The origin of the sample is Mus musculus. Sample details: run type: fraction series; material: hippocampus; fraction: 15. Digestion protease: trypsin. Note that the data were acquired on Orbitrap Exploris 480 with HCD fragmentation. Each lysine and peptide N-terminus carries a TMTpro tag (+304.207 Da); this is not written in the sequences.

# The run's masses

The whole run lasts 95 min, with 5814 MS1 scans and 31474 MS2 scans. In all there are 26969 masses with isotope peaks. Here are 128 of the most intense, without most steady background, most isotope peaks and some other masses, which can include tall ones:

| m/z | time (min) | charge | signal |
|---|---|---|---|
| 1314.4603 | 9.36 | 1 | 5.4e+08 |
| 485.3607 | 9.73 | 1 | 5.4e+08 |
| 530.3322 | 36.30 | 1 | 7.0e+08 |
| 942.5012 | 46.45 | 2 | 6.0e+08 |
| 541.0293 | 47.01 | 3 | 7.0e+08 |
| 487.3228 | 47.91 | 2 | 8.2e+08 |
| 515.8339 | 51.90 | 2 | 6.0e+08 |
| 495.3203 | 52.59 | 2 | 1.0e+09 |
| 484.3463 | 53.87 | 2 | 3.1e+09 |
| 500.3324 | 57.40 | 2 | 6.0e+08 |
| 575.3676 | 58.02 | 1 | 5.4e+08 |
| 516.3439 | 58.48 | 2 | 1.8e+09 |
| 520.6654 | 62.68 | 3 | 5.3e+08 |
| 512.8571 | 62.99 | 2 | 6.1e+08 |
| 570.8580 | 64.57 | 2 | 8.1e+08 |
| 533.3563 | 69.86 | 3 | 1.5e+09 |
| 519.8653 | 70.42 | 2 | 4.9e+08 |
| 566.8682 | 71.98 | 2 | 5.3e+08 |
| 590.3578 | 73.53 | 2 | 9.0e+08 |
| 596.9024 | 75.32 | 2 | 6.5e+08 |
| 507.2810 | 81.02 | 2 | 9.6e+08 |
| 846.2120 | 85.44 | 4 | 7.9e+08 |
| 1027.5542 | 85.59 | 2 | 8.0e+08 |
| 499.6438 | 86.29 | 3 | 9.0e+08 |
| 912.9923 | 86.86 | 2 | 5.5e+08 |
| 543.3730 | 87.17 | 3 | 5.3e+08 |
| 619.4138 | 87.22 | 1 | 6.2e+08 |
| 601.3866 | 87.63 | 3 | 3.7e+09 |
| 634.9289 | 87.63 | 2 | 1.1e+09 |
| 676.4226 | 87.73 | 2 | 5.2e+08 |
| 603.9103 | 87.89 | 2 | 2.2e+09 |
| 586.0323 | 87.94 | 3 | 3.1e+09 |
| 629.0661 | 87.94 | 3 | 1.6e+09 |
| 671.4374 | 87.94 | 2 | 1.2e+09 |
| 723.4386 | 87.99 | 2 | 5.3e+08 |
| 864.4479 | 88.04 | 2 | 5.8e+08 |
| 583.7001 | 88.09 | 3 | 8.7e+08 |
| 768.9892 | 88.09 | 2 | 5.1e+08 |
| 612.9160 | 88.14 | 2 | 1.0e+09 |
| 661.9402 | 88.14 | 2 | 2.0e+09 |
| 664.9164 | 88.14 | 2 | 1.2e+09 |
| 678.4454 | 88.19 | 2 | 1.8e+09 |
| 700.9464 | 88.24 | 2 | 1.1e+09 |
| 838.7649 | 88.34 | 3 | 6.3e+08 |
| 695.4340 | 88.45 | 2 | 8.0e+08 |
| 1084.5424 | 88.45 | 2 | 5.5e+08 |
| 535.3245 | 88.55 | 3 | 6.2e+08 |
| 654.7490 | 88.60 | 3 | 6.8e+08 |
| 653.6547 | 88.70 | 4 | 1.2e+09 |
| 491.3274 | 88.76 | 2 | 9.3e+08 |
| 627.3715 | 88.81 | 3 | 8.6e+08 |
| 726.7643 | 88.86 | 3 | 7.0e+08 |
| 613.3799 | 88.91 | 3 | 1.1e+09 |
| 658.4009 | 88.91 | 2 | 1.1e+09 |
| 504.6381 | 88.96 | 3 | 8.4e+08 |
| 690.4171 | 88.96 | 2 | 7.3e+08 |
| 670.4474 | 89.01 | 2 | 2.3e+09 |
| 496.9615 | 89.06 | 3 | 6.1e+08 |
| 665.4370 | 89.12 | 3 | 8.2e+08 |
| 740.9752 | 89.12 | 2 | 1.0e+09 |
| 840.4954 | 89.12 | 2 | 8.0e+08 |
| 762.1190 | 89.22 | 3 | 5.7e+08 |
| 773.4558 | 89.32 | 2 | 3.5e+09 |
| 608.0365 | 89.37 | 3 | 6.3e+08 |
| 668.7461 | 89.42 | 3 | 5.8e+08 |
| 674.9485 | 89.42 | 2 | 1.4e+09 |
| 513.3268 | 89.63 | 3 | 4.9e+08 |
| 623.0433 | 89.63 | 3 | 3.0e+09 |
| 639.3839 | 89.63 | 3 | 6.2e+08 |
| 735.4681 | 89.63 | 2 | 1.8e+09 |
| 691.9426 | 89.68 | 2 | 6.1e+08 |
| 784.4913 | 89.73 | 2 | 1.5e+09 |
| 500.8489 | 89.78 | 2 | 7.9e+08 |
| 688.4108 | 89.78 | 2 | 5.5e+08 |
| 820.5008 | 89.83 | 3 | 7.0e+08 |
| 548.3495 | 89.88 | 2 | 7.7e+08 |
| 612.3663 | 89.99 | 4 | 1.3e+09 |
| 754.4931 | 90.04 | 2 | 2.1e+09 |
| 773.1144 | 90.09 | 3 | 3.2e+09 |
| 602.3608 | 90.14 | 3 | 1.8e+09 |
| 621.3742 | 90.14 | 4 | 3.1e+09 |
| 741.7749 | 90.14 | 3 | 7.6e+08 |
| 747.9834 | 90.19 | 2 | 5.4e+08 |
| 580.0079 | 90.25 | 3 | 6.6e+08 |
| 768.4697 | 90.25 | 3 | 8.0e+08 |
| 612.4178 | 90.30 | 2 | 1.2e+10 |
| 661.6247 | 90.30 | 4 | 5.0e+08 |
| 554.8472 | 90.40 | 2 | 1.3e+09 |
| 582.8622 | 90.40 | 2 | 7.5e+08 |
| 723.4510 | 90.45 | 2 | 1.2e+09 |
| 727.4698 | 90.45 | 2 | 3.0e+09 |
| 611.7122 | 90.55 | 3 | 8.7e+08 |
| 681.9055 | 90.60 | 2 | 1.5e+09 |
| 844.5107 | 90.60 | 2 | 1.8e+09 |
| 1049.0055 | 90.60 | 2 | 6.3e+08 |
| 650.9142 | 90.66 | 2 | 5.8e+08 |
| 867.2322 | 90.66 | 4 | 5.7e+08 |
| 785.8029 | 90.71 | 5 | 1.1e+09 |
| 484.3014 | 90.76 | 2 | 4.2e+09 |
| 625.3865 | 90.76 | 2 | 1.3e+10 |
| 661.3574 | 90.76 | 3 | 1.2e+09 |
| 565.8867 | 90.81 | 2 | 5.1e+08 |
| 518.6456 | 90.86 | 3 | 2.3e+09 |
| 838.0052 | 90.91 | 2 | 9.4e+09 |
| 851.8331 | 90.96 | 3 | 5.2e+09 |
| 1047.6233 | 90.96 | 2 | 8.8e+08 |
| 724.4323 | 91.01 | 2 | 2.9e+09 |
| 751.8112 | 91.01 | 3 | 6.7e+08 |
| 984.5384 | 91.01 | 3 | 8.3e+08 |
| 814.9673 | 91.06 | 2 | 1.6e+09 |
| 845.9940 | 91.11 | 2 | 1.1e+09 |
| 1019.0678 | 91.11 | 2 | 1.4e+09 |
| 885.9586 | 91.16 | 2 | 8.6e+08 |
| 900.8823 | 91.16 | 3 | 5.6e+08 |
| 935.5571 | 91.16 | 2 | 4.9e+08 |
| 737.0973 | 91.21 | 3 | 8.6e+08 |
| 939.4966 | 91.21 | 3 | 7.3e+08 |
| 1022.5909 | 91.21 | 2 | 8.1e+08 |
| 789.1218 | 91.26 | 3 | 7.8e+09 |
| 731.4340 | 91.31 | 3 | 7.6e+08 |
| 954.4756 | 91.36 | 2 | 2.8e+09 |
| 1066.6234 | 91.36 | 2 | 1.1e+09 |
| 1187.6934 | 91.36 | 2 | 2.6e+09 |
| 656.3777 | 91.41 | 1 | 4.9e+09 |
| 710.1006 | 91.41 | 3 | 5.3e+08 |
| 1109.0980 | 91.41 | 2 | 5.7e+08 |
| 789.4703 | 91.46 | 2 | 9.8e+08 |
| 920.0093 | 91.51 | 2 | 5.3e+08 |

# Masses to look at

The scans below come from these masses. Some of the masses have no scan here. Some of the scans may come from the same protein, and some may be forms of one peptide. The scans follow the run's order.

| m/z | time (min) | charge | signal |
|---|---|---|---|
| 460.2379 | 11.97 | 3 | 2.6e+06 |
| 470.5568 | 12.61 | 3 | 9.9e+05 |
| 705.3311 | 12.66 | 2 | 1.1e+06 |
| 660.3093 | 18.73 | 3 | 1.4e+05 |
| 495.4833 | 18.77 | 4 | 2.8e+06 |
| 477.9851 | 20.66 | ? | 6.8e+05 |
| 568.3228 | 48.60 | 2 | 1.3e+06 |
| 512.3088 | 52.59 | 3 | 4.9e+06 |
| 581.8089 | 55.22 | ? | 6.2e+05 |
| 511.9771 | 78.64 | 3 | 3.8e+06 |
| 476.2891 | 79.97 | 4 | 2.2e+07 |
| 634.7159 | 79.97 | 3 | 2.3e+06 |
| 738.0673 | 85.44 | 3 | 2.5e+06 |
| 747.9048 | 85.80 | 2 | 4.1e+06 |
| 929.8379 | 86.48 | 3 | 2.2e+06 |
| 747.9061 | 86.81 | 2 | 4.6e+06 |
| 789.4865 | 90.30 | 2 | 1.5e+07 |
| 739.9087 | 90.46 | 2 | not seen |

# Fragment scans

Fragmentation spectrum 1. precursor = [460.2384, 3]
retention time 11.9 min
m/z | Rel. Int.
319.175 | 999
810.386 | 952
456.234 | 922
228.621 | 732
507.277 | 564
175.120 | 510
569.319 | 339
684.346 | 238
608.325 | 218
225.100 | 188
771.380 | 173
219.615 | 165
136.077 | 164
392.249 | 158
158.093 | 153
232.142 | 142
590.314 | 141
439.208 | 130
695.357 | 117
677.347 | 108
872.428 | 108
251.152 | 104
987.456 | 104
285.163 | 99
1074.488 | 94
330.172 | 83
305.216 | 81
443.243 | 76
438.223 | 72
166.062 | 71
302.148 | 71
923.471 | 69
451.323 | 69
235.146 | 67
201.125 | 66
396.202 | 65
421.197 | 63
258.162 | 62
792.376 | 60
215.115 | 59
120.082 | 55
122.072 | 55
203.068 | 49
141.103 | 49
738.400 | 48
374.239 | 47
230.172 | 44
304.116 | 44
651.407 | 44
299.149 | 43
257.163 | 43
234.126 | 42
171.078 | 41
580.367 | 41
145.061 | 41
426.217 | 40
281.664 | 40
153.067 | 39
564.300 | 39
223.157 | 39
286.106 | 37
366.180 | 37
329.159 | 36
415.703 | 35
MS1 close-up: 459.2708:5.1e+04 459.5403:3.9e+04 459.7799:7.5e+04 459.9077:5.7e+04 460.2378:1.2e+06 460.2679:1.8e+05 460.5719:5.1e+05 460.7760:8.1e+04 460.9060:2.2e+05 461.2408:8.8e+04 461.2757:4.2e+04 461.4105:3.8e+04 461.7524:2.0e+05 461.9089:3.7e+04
Peaks accounted for: {"int SG": 145.061, "y1-NH3": 158.093, "y1": 175.120, "int SD": 203.068, "y2-NH3": 215.115, "y4-H2O^2": 219.615, "int IH-CO": 223.157, "int HS": 225.100, "y4^2": 228.621, "y2": 232.142, "int IH": 251.152, "y5^2": 285.163, "int DTS-H2O": 286.106, "y3-NH3": 302.148, "int DTS": 304.116, "intact tag": 305.216, "y3": 319.175, "int DIH": 366.180, "b1": 392.249, "y4-H2O": 438.223, "y4-NH3": 439.208, "y4": 456.234, "b2": 507.277, "y5": 569.319, "b3-H2O": 590.314, "b3": 608.325, "b4-H2O": 677.347, "y6": 684.346, "b4": 695.357, "y7": 771.380, "b5-H2O": 792.376, "b5": 810.386, "y8": 872.428, "b6": 923.471, "y9": 987.456}
Candidate sequences: {"SDTSDIHSGR": "99%"}

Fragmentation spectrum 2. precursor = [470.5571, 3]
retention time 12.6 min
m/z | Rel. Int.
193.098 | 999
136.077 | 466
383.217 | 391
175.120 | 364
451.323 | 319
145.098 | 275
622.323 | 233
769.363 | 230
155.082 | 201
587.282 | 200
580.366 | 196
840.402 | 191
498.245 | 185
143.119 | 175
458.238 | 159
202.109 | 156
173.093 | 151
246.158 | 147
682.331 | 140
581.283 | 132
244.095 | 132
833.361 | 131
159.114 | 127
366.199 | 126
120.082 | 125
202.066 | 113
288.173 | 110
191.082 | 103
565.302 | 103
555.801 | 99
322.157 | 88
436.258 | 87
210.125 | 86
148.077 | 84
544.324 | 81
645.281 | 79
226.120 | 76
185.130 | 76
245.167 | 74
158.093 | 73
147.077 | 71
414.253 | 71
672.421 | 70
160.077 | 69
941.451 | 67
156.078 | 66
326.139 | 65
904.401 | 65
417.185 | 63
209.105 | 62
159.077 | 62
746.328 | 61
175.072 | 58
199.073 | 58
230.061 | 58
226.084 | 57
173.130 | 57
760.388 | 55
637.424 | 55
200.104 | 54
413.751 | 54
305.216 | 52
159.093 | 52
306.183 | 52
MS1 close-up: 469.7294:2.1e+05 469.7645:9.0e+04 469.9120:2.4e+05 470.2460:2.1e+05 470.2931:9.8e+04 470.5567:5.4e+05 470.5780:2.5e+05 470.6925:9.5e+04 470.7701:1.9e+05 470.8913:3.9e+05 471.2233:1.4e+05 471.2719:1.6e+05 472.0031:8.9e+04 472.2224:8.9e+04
Peaks accounted for: {"y1-NH3": 158.093, "y1": 175.120, "intact tag": 305.216, "b1": 436.258, "y4-CH4SO": 458.238, "b2": 565.302, "y5-CH4SO": 587.282, "b3": 622.323, "b6-H2O": 941.451}
Candidate sequences: {"MEGHEAM[Oxidation]ER": "90%"}

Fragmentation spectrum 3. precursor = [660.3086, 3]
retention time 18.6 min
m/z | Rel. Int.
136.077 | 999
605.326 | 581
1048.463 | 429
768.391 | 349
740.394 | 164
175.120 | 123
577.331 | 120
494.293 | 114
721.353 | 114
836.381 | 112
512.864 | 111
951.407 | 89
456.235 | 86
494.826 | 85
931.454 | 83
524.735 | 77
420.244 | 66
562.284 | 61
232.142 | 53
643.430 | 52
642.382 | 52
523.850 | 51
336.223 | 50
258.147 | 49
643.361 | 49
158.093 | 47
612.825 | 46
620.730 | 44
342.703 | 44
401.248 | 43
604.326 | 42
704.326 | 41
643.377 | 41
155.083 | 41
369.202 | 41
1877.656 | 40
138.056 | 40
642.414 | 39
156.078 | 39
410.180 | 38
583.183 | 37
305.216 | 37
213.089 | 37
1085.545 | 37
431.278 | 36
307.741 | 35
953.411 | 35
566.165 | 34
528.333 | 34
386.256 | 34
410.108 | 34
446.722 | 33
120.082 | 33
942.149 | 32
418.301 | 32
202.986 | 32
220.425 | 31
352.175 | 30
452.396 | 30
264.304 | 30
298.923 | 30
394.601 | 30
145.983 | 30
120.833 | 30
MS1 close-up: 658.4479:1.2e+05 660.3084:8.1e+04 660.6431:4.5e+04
Peaks accounted for: {"immonium Y": 136.077, "y1-NH3": 158.093, "y1": 175.120, "int PD": 213.089, "y2": 232.142, "intact tag": 305.216, "y3-NH3": 352.175, "y3": 369.202, "y7-NH3^2": 410.180, "b1": 420.244, "y4": 456.235, "y9^2": 524.735, "a3": 577.331, "b3": 605.326, "y6-NH3": 704.326, "y6": 721.353, "a4": 740.394, "b4": 768.391, "y7": 836.381, "b5": 931.454, "y8": 951.407, "y9": 1048.463}
Candidate sequences: {"DGQYYPDDQHSHGR": "99%"}

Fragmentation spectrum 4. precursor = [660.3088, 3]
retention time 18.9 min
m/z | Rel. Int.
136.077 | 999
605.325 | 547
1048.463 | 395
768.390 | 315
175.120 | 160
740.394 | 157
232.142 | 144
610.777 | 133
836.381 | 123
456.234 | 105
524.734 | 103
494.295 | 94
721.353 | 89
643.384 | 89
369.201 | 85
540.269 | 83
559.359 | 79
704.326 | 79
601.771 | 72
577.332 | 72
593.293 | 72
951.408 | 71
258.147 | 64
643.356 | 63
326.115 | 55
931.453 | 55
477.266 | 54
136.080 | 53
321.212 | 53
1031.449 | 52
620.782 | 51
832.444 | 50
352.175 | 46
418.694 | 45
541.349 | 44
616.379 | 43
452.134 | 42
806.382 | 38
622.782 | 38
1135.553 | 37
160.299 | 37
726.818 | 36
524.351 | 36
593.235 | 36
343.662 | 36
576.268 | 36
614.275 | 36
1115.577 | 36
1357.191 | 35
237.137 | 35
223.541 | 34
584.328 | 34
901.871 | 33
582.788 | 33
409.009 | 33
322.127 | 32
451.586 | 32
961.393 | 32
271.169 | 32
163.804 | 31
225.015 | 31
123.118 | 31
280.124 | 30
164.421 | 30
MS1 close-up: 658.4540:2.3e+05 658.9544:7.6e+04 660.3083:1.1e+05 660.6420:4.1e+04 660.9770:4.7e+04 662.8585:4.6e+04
Same precursor as scan 3 and at about the same time. Shared peaks include scan 3's y2, y3, y4, y6, y7, y8, y9 and y9^2.
Peaks accounted for: {"immonium Y": 136.077, "y1": 175.120, "y2": 232.142, "y3-NH3": 352.175, "y3": 369.201, "y7^2": 418.694, "y4": 456.234, "b2": 477.266, "y9^2": 524.734, "y5-NH3": 576.268, "a3": 577.332, "int PDDQH": 593.235, "y5": 593.293, "b3": 605.325, "y6-NH3": 704.326, "y6": 721.353, "a4": 740.394, "b4": 768.390, "y7": 836.381, "b5": 931.453, "y8": 951.408, "y9": 1048.463}
Candidate sequences: {"DGQYYPDDQHSHGR": "99%"}

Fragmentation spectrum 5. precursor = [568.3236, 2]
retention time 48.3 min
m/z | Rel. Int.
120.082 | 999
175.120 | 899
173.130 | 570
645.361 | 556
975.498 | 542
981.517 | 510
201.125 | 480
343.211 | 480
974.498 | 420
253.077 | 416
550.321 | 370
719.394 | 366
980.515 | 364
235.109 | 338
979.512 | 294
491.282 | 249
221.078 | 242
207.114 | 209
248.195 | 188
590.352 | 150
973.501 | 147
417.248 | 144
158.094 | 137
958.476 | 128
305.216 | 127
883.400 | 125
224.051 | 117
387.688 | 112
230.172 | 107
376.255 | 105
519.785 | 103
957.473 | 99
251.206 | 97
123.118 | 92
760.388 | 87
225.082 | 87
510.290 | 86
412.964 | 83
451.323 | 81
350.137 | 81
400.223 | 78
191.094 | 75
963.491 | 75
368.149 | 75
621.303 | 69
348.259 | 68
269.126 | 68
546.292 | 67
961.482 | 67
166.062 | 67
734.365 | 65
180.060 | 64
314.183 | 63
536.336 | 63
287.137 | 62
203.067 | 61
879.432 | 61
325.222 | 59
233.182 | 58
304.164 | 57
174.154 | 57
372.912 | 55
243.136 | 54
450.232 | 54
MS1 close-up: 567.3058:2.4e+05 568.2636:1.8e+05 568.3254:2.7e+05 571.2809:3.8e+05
Peaks accounted for: {"y1-NH3": 158.094, "y1": 175.120, "y2-NH3": 287.137, "y2": 304.164, "intact tag": 305.216, "a1": 348.259, "b1": 376.255, "y3-NH3": 400.223, "y3": 417.248, "b2": 491.282, "y4": 546.292, "b3": 590.352, "y5": 645.361, "b4": 719.394, "y6": 760.388}
Candidate sequences: {"ADVELER": "99%"}

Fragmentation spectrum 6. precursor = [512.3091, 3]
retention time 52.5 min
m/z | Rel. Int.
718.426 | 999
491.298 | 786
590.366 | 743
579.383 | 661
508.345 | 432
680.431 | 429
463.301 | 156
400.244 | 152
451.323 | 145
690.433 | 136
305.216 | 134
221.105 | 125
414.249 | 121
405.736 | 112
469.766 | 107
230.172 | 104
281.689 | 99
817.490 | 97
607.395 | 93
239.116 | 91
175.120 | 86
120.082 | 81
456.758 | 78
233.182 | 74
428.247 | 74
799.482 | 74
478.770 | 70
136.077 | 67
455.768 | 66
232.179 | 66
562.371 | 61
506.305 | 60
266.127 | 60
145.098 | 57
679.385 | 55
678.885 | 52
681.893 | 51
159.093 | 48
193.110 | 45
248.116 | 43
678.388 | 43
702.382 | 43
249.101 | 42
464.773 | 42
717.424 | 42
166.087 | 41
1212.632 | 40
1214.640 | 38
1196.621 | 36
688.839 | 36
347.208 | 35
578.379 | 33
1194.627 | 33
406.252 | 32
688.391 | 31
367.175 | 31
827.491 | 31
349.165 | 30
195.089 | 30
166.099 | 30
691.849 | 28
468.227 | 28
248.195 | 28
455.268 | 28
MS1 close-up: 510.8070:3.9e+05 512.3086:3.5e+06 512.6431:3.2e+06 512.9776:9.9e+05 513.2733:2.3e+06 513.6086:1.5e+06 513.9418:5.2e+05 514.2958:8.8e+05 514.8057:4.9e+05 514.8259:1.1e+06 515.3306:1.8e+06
Peaks accounted for: {"immonium W": 159.093, "int HT-H2O": 221.105, "int HT": 239.116, "int QH": 266.127, "intact tag": 305.216, "int QHT-H2O": 349.165, "int QHT": 367.175, "y5-H2O^2": 400.244, "b4^2": 428.247, "y1": 451.323, "a1": 463.301, "b5-H2O^2": 469.766, "b5^2": 478.770, "b1": 491.298, "parent-H2O^3": 506.305, "y2": 508.345, "a2": 562.371, "y3": 579.383, "b2": 590.366, "y4": 680.431, "a3": 690.433, "b3": 718.426, "y5-H2O": 799.482, "y5": 817.490}
Candidate sequences: {"WVQHTAGK": "99%"}

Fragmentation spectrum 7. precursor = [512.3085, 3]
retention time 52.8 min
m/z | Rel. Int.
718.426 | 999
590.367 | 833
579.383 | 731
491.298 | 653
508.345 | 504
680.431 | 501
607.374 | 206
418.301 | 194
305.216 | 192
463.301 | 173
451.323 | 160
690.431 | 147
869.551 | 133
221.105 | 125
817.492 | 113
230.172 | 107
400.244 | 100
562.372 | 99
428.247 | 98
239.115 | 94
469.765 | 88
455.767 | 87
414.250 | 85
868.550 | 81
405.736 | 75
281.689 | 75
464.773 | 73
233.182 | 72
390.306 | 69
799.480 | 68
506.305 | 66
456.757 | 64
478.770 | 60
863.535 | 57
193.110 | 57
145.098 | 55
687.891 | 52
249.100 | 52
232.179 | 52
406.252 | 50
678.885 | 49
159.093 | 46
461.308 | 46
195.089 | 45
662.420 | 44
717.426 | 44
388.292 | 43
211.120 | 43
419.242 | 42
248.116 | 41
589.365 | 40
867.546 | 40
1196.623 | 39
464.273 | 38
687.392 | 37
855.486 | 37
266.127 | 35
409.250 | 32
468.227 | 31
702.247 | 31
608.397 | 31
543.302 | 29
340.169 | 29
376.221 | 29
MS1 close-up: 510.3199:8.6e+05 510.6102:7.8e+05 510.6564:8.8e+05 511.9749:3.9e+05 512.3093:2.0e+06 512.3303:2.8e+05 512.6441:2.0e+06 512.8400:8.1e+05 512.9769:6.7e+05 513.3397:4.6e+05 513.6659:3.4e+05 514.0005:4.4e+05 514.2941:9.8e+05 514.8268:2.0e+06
Same precursor as scan 6 and at about the same time. The peaks in common include that scan's b3, b4^2, b5^2, y1, y2, y3, y4 and y5.
Peaks accounted for: {"immonium W": 159.093, "int HT-CO": 211.120, "int HT-H2O": 221.105, "int HT": 239.115, "int QH": 266.127, "intact tag": 305.216, "y5-H2O^2": 400.244, "y5^2": 409.250, "b4-H2O^2": 419.242, "b4^2": 428.247, "y1": 451.323, "a1": 463.301, "y6-H2O^2": 464.273, "b5-H2O^2": 469.765, "b5^2": 478.770, "b1": 491.298, "parent-H2O^3": 506.305, "y2": 508.345, "a2": 562.372, "y3": 579.383, "b2": 590.367, "y4-H2O": 662.420, "y4": 680.431, "a3": 690.431, "b3": 718.426, "y5-H2O": 799.480, "y5": 817.492, "b4": 855.486}
Candidate sequences: {"WVQHTAGK": "99%"}

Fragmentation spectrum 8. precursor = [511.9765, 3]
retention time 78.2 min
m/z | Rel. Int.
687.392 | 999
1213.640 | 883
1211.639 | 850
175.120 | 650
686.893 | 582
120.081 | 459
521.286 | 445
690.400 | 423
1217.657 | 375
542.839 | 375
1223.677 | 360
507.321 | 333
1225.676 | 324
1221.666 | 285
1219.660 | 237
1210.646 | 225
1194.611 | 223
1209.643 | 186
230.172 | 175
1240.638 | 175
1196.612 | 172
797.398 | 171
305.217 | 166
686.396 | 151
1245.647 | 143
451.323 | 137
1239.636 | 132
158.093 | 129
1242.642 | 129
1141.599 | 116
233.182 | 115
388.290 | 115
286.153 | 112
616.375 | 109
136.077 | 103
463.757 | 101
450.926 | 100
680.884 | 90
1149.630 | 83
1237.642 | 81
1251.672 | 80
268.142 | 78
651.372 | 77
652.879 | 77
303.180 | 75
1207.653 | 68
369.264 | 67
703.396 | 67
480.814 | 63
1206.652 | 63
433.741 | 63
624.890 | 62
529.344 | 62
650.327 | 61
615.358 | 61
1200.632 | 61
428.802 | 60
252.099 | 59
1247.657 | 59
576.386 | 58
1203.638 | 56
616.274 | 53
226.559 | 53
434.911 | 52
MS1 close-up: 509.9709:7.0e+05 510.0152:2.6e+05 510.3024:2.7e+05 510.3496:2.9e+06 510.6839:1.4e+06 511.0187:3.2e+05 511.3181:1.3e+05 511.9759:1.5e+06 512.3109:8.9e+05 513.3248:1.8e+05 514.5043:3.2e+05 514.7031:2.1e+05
Peaks accounted for: {"immonium F": 120.081, "y1-NH3": 158.093, "y1": 175.120, "y2-NH3": 286.153, "y2": 303.180, "intact tag": 305.217, "b1^2": 369.264, "b3^2": 507.321, "y4": 521.286, "b4^2": 542.839, "b5^2": 616.375, "y5": 650.327, "y6": 797.398}
Candidate sequences: {"KFEAFQR": "99%"}

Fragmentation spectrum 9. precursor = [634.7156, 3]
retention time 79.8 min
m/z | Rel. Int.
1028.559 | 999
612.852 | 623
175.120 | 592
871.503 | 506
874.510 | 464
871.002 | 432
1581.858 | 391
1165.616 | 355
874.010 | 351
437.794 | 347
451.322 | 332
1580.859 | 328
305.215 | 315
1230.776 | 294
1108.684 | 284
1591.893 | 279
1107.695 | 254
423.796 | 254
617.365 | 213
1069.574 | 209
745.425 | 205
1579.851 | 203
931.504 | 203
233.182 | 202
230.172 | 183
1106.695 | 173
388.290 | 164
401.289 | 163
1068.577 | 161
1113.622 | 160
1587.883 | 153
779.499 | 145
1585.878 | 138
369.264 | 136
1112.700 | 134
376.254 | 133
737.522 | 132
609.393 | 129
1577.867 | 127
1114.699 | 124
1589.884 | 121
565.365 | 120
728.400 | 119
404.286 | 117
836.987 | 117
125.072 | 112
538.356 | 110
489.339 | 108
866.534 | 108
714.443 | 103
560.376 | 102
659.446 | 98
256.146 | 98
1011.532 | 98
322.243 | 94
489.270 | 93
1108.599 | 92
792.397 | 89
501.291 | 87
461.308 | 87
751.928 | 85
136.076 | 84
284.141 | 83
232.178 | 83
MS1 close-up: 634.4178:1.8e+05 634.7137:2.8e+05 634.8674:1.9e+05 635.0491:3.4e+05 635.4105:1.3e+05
Peaks accounted for: {"y1": 175.120, "intact tag": 305.215, "b1^2": 369.264, "y3": 401.289, "b2^2": 437.794, "y5": 617.365, "y6-NH3": 728.400, "b1": 737.522, "y6": 745.425, "y7": 931.504, "y8-NH3": 1011.532, "y8": 1028.559, "y9": 1165.616}
Candidate sequences: {"KHPWQSELLR": "99%"}

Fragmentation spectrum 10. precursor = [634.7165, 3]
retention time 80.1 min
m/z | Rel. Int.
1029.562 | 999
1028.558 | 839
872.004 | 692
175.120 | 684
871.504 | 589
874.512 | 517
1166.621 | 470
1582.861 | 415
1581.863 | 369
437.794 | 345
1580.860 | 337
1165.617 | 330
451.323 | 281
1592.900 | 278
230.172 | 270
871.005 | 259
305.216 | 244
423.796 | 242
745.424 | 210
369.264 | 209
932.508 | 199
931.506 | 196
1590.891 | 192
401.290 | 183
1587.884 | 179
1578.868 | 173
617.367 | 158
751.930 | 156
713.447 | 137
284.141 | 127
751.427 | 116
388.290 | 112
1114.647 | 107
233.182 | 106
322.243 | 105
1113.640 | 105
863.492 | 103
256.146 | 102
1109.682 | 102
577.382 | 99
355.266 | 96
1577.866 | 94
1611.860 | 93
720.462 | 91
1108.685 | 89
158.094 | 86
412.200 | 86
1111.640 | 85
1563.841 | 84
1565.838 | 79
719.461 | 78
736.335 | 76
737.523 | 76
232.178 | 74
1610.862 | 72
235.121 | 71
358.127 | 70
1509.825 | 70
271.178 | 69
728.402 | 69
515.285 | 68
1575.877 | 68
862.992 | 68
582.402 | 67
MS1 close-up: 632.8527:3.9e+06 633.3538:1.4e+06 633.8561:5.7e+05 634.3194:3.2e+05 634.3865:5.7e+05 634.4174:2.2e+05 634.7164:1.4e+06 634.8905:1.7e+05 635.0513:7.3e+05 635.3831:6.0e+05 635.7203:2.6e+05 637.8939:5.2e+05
The same precursor as scan 9 and at about the same time. The peaks in common include that scan's b2^2, y1, y3, y5, y6, y7, y8 and y9.
Peaks accounted for: {"y1-NH3": 158.094, "y1": 175.120, "y2-NH3": 271.178, "intact tag": 305.216, "b1^2": 369.264, "y3": 401.290, "int PWQ": 412.200, "b2^2": 437.794, "y5": 617.367, "y6-NH3": 728.402, "b1": 737.523, "y6": 745.424, "b7^2": 751.427, "b7^2 isotope": 751.930, "y7": 931.506, "y7 isotope": 932.508, "y8": 1028.558, "y8 isotope": 1029.562, "y9": 1165.617, "y9 isotope": 1166.621}
Candidate sequences: {"KHPWQSELLR": "99%"}

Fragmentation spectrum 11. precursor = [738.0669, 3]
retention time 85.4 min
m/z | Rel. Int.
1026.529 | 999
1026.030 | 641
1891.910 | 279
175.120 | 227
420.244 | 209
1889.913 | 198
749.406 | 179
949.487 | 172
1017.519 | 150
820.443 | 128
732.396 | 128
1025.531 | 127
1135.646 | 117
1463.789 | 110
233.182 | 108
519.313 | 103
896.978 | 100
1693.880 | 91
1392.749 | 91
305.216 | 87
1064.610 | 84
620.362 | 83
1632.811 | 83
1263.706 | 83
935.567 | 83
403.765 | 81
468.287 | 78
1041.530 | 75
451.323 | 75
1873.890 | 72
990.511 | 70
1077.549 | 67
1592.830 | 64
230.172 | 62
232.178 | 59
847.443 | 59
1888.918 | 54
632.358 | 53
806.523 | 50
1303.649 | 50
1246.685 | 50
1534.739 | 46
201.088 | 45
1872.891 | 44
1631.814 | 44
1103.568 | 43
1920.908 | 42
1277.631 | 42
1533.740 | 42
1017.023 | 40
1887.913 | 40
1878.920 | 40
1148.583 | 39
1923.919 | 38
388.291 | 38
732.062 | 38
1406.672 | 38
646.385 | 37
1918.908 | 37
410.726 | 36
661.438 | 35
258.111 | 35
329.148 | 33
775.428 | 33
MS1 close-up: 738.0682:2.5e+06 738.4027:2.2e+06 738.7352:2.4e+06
Peaks accounted for: {"y1": 175.120, "int EA": 201.088, "int EQ": 258.111, "intact tag": 305.216, "int AEQ": 329.148, "y4^2": 403.765, "b1": 420.244, "y5^2": 468.287, "b2": 519.313, "b3": 620.362, "y8^2": 632.358, "y3-NH3": 661.438, "parent-H2O^3": 732.062, "y10^2": 732.396, "b4": 749.406, "y4": 806.523, "b5": 820.443, "y12^2": 847.443, "y13^2": 896.978, "y5": 935.567, "b6": 949.487, "y6": 1064.610, "b7": 1077.549, "y7": 1135.646, "b8": 1148.583, "y8-NH3": 1246.685, "y8": 1263.706, "b9": 1277.631, "y9": 1392.749, "b10": 1406.672, "y10": 1463.789, "b11": 1534.739, "y11": 1592.830, "y12": 1693.880}
Candidate sequences: {"DVTEAEQAEEQAKR": "99%"}

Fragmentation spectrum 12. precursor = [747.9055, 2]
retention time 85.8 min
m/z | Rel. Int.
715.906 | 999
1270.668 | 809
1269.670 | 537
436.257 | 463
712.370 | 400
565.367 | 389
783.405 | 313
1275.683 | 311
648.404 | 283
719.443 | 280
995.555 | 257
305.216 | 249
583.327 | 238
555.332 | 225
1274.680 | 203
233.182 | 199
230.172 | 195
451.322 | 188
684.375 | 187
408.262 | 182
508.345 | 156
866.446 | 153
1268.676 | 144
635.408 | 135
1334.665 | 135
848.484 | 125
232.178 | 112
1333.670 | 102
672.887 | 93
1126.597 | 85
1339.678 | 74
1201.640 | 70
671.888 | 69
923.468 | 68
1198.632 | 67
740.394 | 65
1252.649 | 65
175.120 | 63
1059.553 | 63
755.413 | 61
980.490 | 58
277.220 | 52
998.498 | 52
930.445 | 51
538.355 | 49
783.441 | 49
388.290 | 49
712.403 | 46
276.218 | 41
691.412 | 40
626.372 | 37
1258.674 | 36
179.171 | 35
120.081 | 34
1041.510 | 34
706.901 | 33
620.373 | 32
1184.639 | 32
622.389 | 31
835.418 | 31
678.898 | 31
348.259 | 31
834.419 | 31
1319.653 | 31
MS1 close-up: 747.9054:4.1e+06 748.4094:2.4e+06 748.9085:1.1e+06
Peaks accounted for: {"immonium F": 120.081, "intact tag": 305.216, "a1": 408.262, "b1": 436.257, "y1": 451.322, "y2": 508.345, "a2": 555.332, "y3": 565.367, "b2": 583.327, "y4-CH4SO": 648.404, "a3": 684.375, "b3": 712.370, "y4": 712.403, "parent-CH4SO^2": 715.906, "y5-CH4SO": 719.443, "a4": 755.413, "b4": 783.405, "y5": 783.441, "y6-CH4SO": 848.484, "b5-CH4SO": 866.446, "b6-CH4SO": 923.468, "b5": 930.445, "b7-CH4SO": 980.490, "y7-CH4SO": 995.555, "y7": 1059.553}
Candidate sequences: {"MFEAM[Oxidation]GGK": "99%"}

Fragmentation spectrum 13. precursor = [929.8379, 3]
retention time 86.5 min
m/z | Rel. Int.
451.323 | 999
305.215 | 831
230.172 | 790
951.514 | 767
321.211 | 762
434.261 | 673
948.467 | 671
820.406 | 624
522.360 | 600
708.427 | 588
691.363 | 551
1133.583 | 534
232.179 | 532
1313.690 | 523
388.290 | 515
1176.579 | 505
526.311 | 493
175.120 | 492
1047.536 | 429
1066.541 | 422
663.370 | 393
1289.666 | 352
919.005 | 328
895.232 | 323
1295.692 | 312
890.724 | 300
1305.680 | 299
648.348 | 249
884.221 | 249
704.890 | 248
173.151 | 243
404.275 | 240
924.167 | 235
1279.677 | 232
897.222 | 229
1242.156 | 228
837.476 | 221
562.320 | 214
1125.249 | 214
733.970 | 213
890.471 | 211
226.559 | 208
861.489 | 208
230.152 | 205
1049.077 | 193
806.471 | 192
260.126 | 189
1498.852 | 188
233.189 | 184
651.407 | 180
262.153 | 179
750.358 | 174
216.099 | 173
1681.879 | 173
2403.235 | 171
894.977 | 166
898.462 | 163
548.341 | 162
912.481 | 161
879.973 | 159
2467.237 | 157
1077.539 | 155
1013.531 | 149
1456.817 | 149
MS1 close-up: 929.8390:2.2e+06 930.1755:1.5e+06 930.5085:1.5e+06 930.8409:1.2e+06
Peaks accounted for: {"intact tag": 305.215, "b1": 434.261, "y1": 451.323, "y2": 522.360, "int KD": 548.341, "b3": 562.320, "y3": 651.407, "a4": 663.370, "b4": 691.363, "y4": 708.427, "y9^2": 806.471, "b5": 820.406, "y5": 837.476, "b10^2": 861.489, "b11^2": 919.005, "parent-NH3^3": 924.167, "b6": 948.467, "y6": 951.514, "b7": 1047.536, "y13^2": 1049.077, "y7": 1066.541, "b15^2": 1133.583, "b8": 1176.579, "b9": 1289.666, "y8": 1498.852}
Candidate sequences: {"EGAEEQVEIKDNEGEAK": "99%"}

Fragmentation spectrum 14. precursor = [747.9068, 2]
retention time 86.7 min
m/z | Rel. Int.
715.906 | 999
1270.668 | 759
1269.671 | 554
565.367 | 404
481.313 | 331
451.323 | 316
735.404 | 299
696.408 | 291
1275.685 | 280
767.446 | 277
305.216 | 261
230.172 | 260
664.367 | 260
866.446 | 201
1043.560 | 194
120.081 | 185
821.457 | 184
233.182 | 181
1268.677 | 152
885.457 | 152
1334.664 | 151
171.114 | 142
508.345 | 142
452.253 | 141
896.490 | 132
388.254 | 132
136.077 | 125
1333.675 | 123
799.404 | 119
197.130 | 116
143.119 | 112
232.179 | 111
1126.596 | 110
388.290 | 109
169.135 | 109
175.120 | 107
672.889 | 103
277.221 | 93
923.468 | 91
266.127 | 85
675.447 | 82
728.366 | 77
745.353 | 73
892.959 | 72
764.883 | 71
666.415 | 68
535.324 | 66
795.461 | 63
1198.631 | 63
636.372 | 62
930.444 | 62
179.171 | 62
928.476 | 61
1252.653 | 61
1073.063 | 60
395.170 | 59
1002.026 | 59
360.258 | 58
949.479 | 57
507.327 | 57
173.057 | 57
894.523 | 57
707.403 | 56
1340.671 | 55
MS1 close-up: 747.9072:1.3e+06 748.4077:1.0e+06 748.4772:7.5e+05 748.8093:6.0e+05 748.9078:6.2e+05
The same precursor as scan 12. A modification may sit on another residue here, which would move the fragments between the two sites. Shared peaks include that scan's b5, y1, y2 and y3.
Peaks accounted for: {"immonium F": 120.081, "intact tag": 305.216, "y1": 451.323, "b1": 452.253, "y2": 508.345, "b2-CH4SO": 535.324, "y3": 565.367, "b3-CH4SO": 664.367, "y4": 696.408, "parent-CH4SO^2": 715.906, "b3": 728.366, "b4-CH4SO": 735.404, "y5": 767.446, "b4": 799.404, "b5-CH4SO": 866.446, "y6": 896.490, "b6-CH4SO": 923.468, "b5": 930.444, "y7": 1043.560}
Candidate sequences: {"M[Oxidation]FEAMGGK": "99%"}

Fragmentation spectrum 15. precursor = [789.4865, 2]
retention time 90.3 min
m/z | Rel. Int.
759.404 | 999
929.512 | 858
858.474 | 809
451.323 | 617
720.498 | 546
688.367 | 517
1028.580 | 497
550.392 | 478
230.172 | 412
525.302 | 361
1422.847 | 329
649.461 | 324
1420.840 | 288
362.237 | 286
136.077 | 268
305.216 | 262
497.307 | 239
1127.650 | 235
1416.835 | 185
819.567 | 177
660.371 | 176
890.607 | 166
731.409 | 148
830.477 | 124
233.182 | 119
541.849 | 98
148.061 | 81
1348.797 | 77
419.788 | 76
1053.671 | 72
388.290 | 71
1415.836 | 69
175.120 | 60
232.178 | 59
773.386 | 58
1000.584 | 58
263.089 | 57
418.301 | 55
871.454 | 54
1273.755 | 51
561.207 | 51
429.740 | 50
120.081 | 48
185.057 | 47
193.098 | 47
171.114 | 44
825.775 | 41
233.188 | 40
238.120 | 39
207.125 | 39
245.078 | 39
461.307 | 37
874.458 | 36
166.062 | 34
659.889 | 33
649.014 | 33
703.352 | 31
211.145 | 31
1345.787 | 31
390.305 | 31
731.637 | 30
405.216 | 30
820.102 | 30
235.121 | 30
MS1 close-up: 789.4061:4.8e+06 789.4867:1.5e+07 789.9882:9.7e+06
Peaks accounted for: {"immonium Y": 136.077, "int AV": 171.114, "intact tag": 305.216, "b1": 362.237, "int YAVA": 405.216, "y1": 451.323, "a2": 497.307, "b2": 525.302, "y2": 550.392, "y3": 649.461, "a3": 660.371, "b3": 688.367, "y4": 720.498, "a4": 731.409, "b4": 759.404, "y5": 819.567, "a5": 830.477, "b5": 858.474, "y6": 890.607, "b6": 929.512, "a7": 1000.584, "b7": 1028.580, "y7": 1053.671, "b8": 1127.650}
Candidate sequences: {"GYYAVAVVK": "99%"}

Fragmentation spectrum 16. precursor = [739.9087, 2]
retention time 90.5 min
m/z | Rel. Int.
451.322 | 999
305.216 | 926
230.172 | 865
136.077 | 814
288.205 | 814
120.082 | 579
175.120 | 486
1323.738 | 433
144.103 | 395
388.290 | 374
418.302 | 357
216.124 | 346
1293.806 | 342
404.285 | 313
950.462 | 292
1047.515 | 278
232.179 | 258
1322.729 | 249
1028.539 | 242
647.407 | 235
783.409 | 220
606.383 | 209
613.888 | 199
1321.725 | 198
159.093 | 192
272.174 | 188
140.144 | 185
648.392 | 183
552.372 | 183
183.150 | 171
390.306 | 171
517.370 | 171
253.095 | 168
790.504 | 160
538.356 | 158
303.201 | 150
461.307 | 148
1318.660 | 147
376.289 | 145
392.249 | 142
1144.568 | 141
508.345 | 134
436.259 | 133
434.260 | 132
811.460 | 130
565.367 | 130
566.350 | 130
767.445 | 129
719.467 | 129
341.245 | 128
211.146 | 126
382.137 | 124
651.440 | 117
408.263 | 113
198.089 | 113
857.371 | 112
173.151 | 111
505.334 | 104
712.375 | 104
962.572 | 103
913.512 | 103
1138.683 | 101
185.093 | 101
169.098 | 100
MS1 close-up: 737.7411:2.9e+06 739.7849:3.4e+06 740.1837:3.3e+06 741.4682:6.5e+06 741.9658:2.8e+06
Compared with scan 12, the neutral mass is about 15.99 Da lighter. The peaks in common include scan 12's b1, b3, b4, y1, y2 and y3. Moved by the same mass: that scan's y5 to 767.445.
Peaks accounted for: {"immonium F": 120.082, "intact tag": 305.216, "a1": 408.263, "b1": 436.259, "y1": 451.322, "y2": 508.345, "y3": 565.367, "b3": 712.375, "y5": 767.445, "b4": 783.409}
Candidate sequences: {"MFEAMGGK": "98%"}

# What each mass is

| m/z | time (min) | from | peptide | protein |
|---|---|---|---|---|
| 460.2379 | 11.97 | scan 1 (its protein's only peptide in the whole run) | SDTSDIHSGR | Wwp1 (rests on one peptide) |
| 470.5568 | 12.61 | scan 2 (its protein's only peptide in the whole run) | MEGHEAM[Oxidation]ER | Gatad2b (rests on one peptide) |
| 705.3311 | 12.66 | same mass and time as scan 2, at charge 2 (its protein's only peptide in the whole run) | MEGHEAM[Oxidation]ER | Gatad2b (rests on one peptide) |
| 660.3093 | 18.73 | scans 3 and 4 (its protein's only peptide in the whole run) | DGQYYPDDQHSHGR | Safb2 (rests on one peptide) |
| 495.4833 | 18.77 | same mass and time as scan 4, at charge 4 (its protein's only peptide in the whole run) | DGQYYPDDQHSHGR | Safb2 (rests on one peptide) |
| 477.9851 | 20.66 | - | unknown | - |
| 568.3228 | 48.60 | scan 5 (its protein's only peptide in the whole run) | ADVELER | Rictor (rests on one peptide) |
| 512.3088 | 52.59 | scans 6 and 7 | WVQHTAGK | Syne1 |
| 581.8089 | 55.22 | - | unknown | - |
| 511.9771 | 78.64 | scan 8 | KFEAFQR | Syne1 |
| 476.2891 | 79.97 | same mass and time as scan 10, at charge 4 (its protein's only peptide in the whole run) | KHPWQSELLR | Kctd16 (rests on one peptide) |
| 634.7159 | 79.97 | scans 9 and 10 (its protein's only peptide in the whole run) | KHPWQSELLR | Kctd16 (rests on one peptide) |
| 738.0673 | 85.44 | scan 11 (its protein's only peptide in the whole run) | DVTEAEQAEEQAKR | Tbl3 (rests on one peptide) |
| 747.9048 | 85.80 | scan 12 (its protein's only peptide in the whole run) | MFEAM[Oxidation]GGK | Unc13a (or a close relative) (rests on one peptide) |
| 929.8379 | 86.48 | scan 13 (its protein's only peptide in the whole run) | EGAEEQVEIKDNEGEAK | Cgref1 (rests on one peptide) |
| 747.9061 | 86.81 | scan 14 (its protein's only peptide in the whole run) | M[Oxidation]FEAMGGK | Unc13a (or a close relative) (rests on one peptide) |
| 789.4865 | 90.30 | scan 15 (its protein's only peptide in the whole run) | GYYAVAVVK | Tf (rests on one peptide) |
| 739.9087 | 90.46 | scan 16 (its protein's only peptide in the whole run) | MFEAMGGK | Unc13a (or a close relative) (rests on one peptide) |

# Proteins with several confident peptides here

- Scans 6, 7 and 8: 2 peptides of Nesprin-1 (Syne1, Q6ZWR6). These scans cover residues 187-194 and 8044-8050 of its 8799 residues.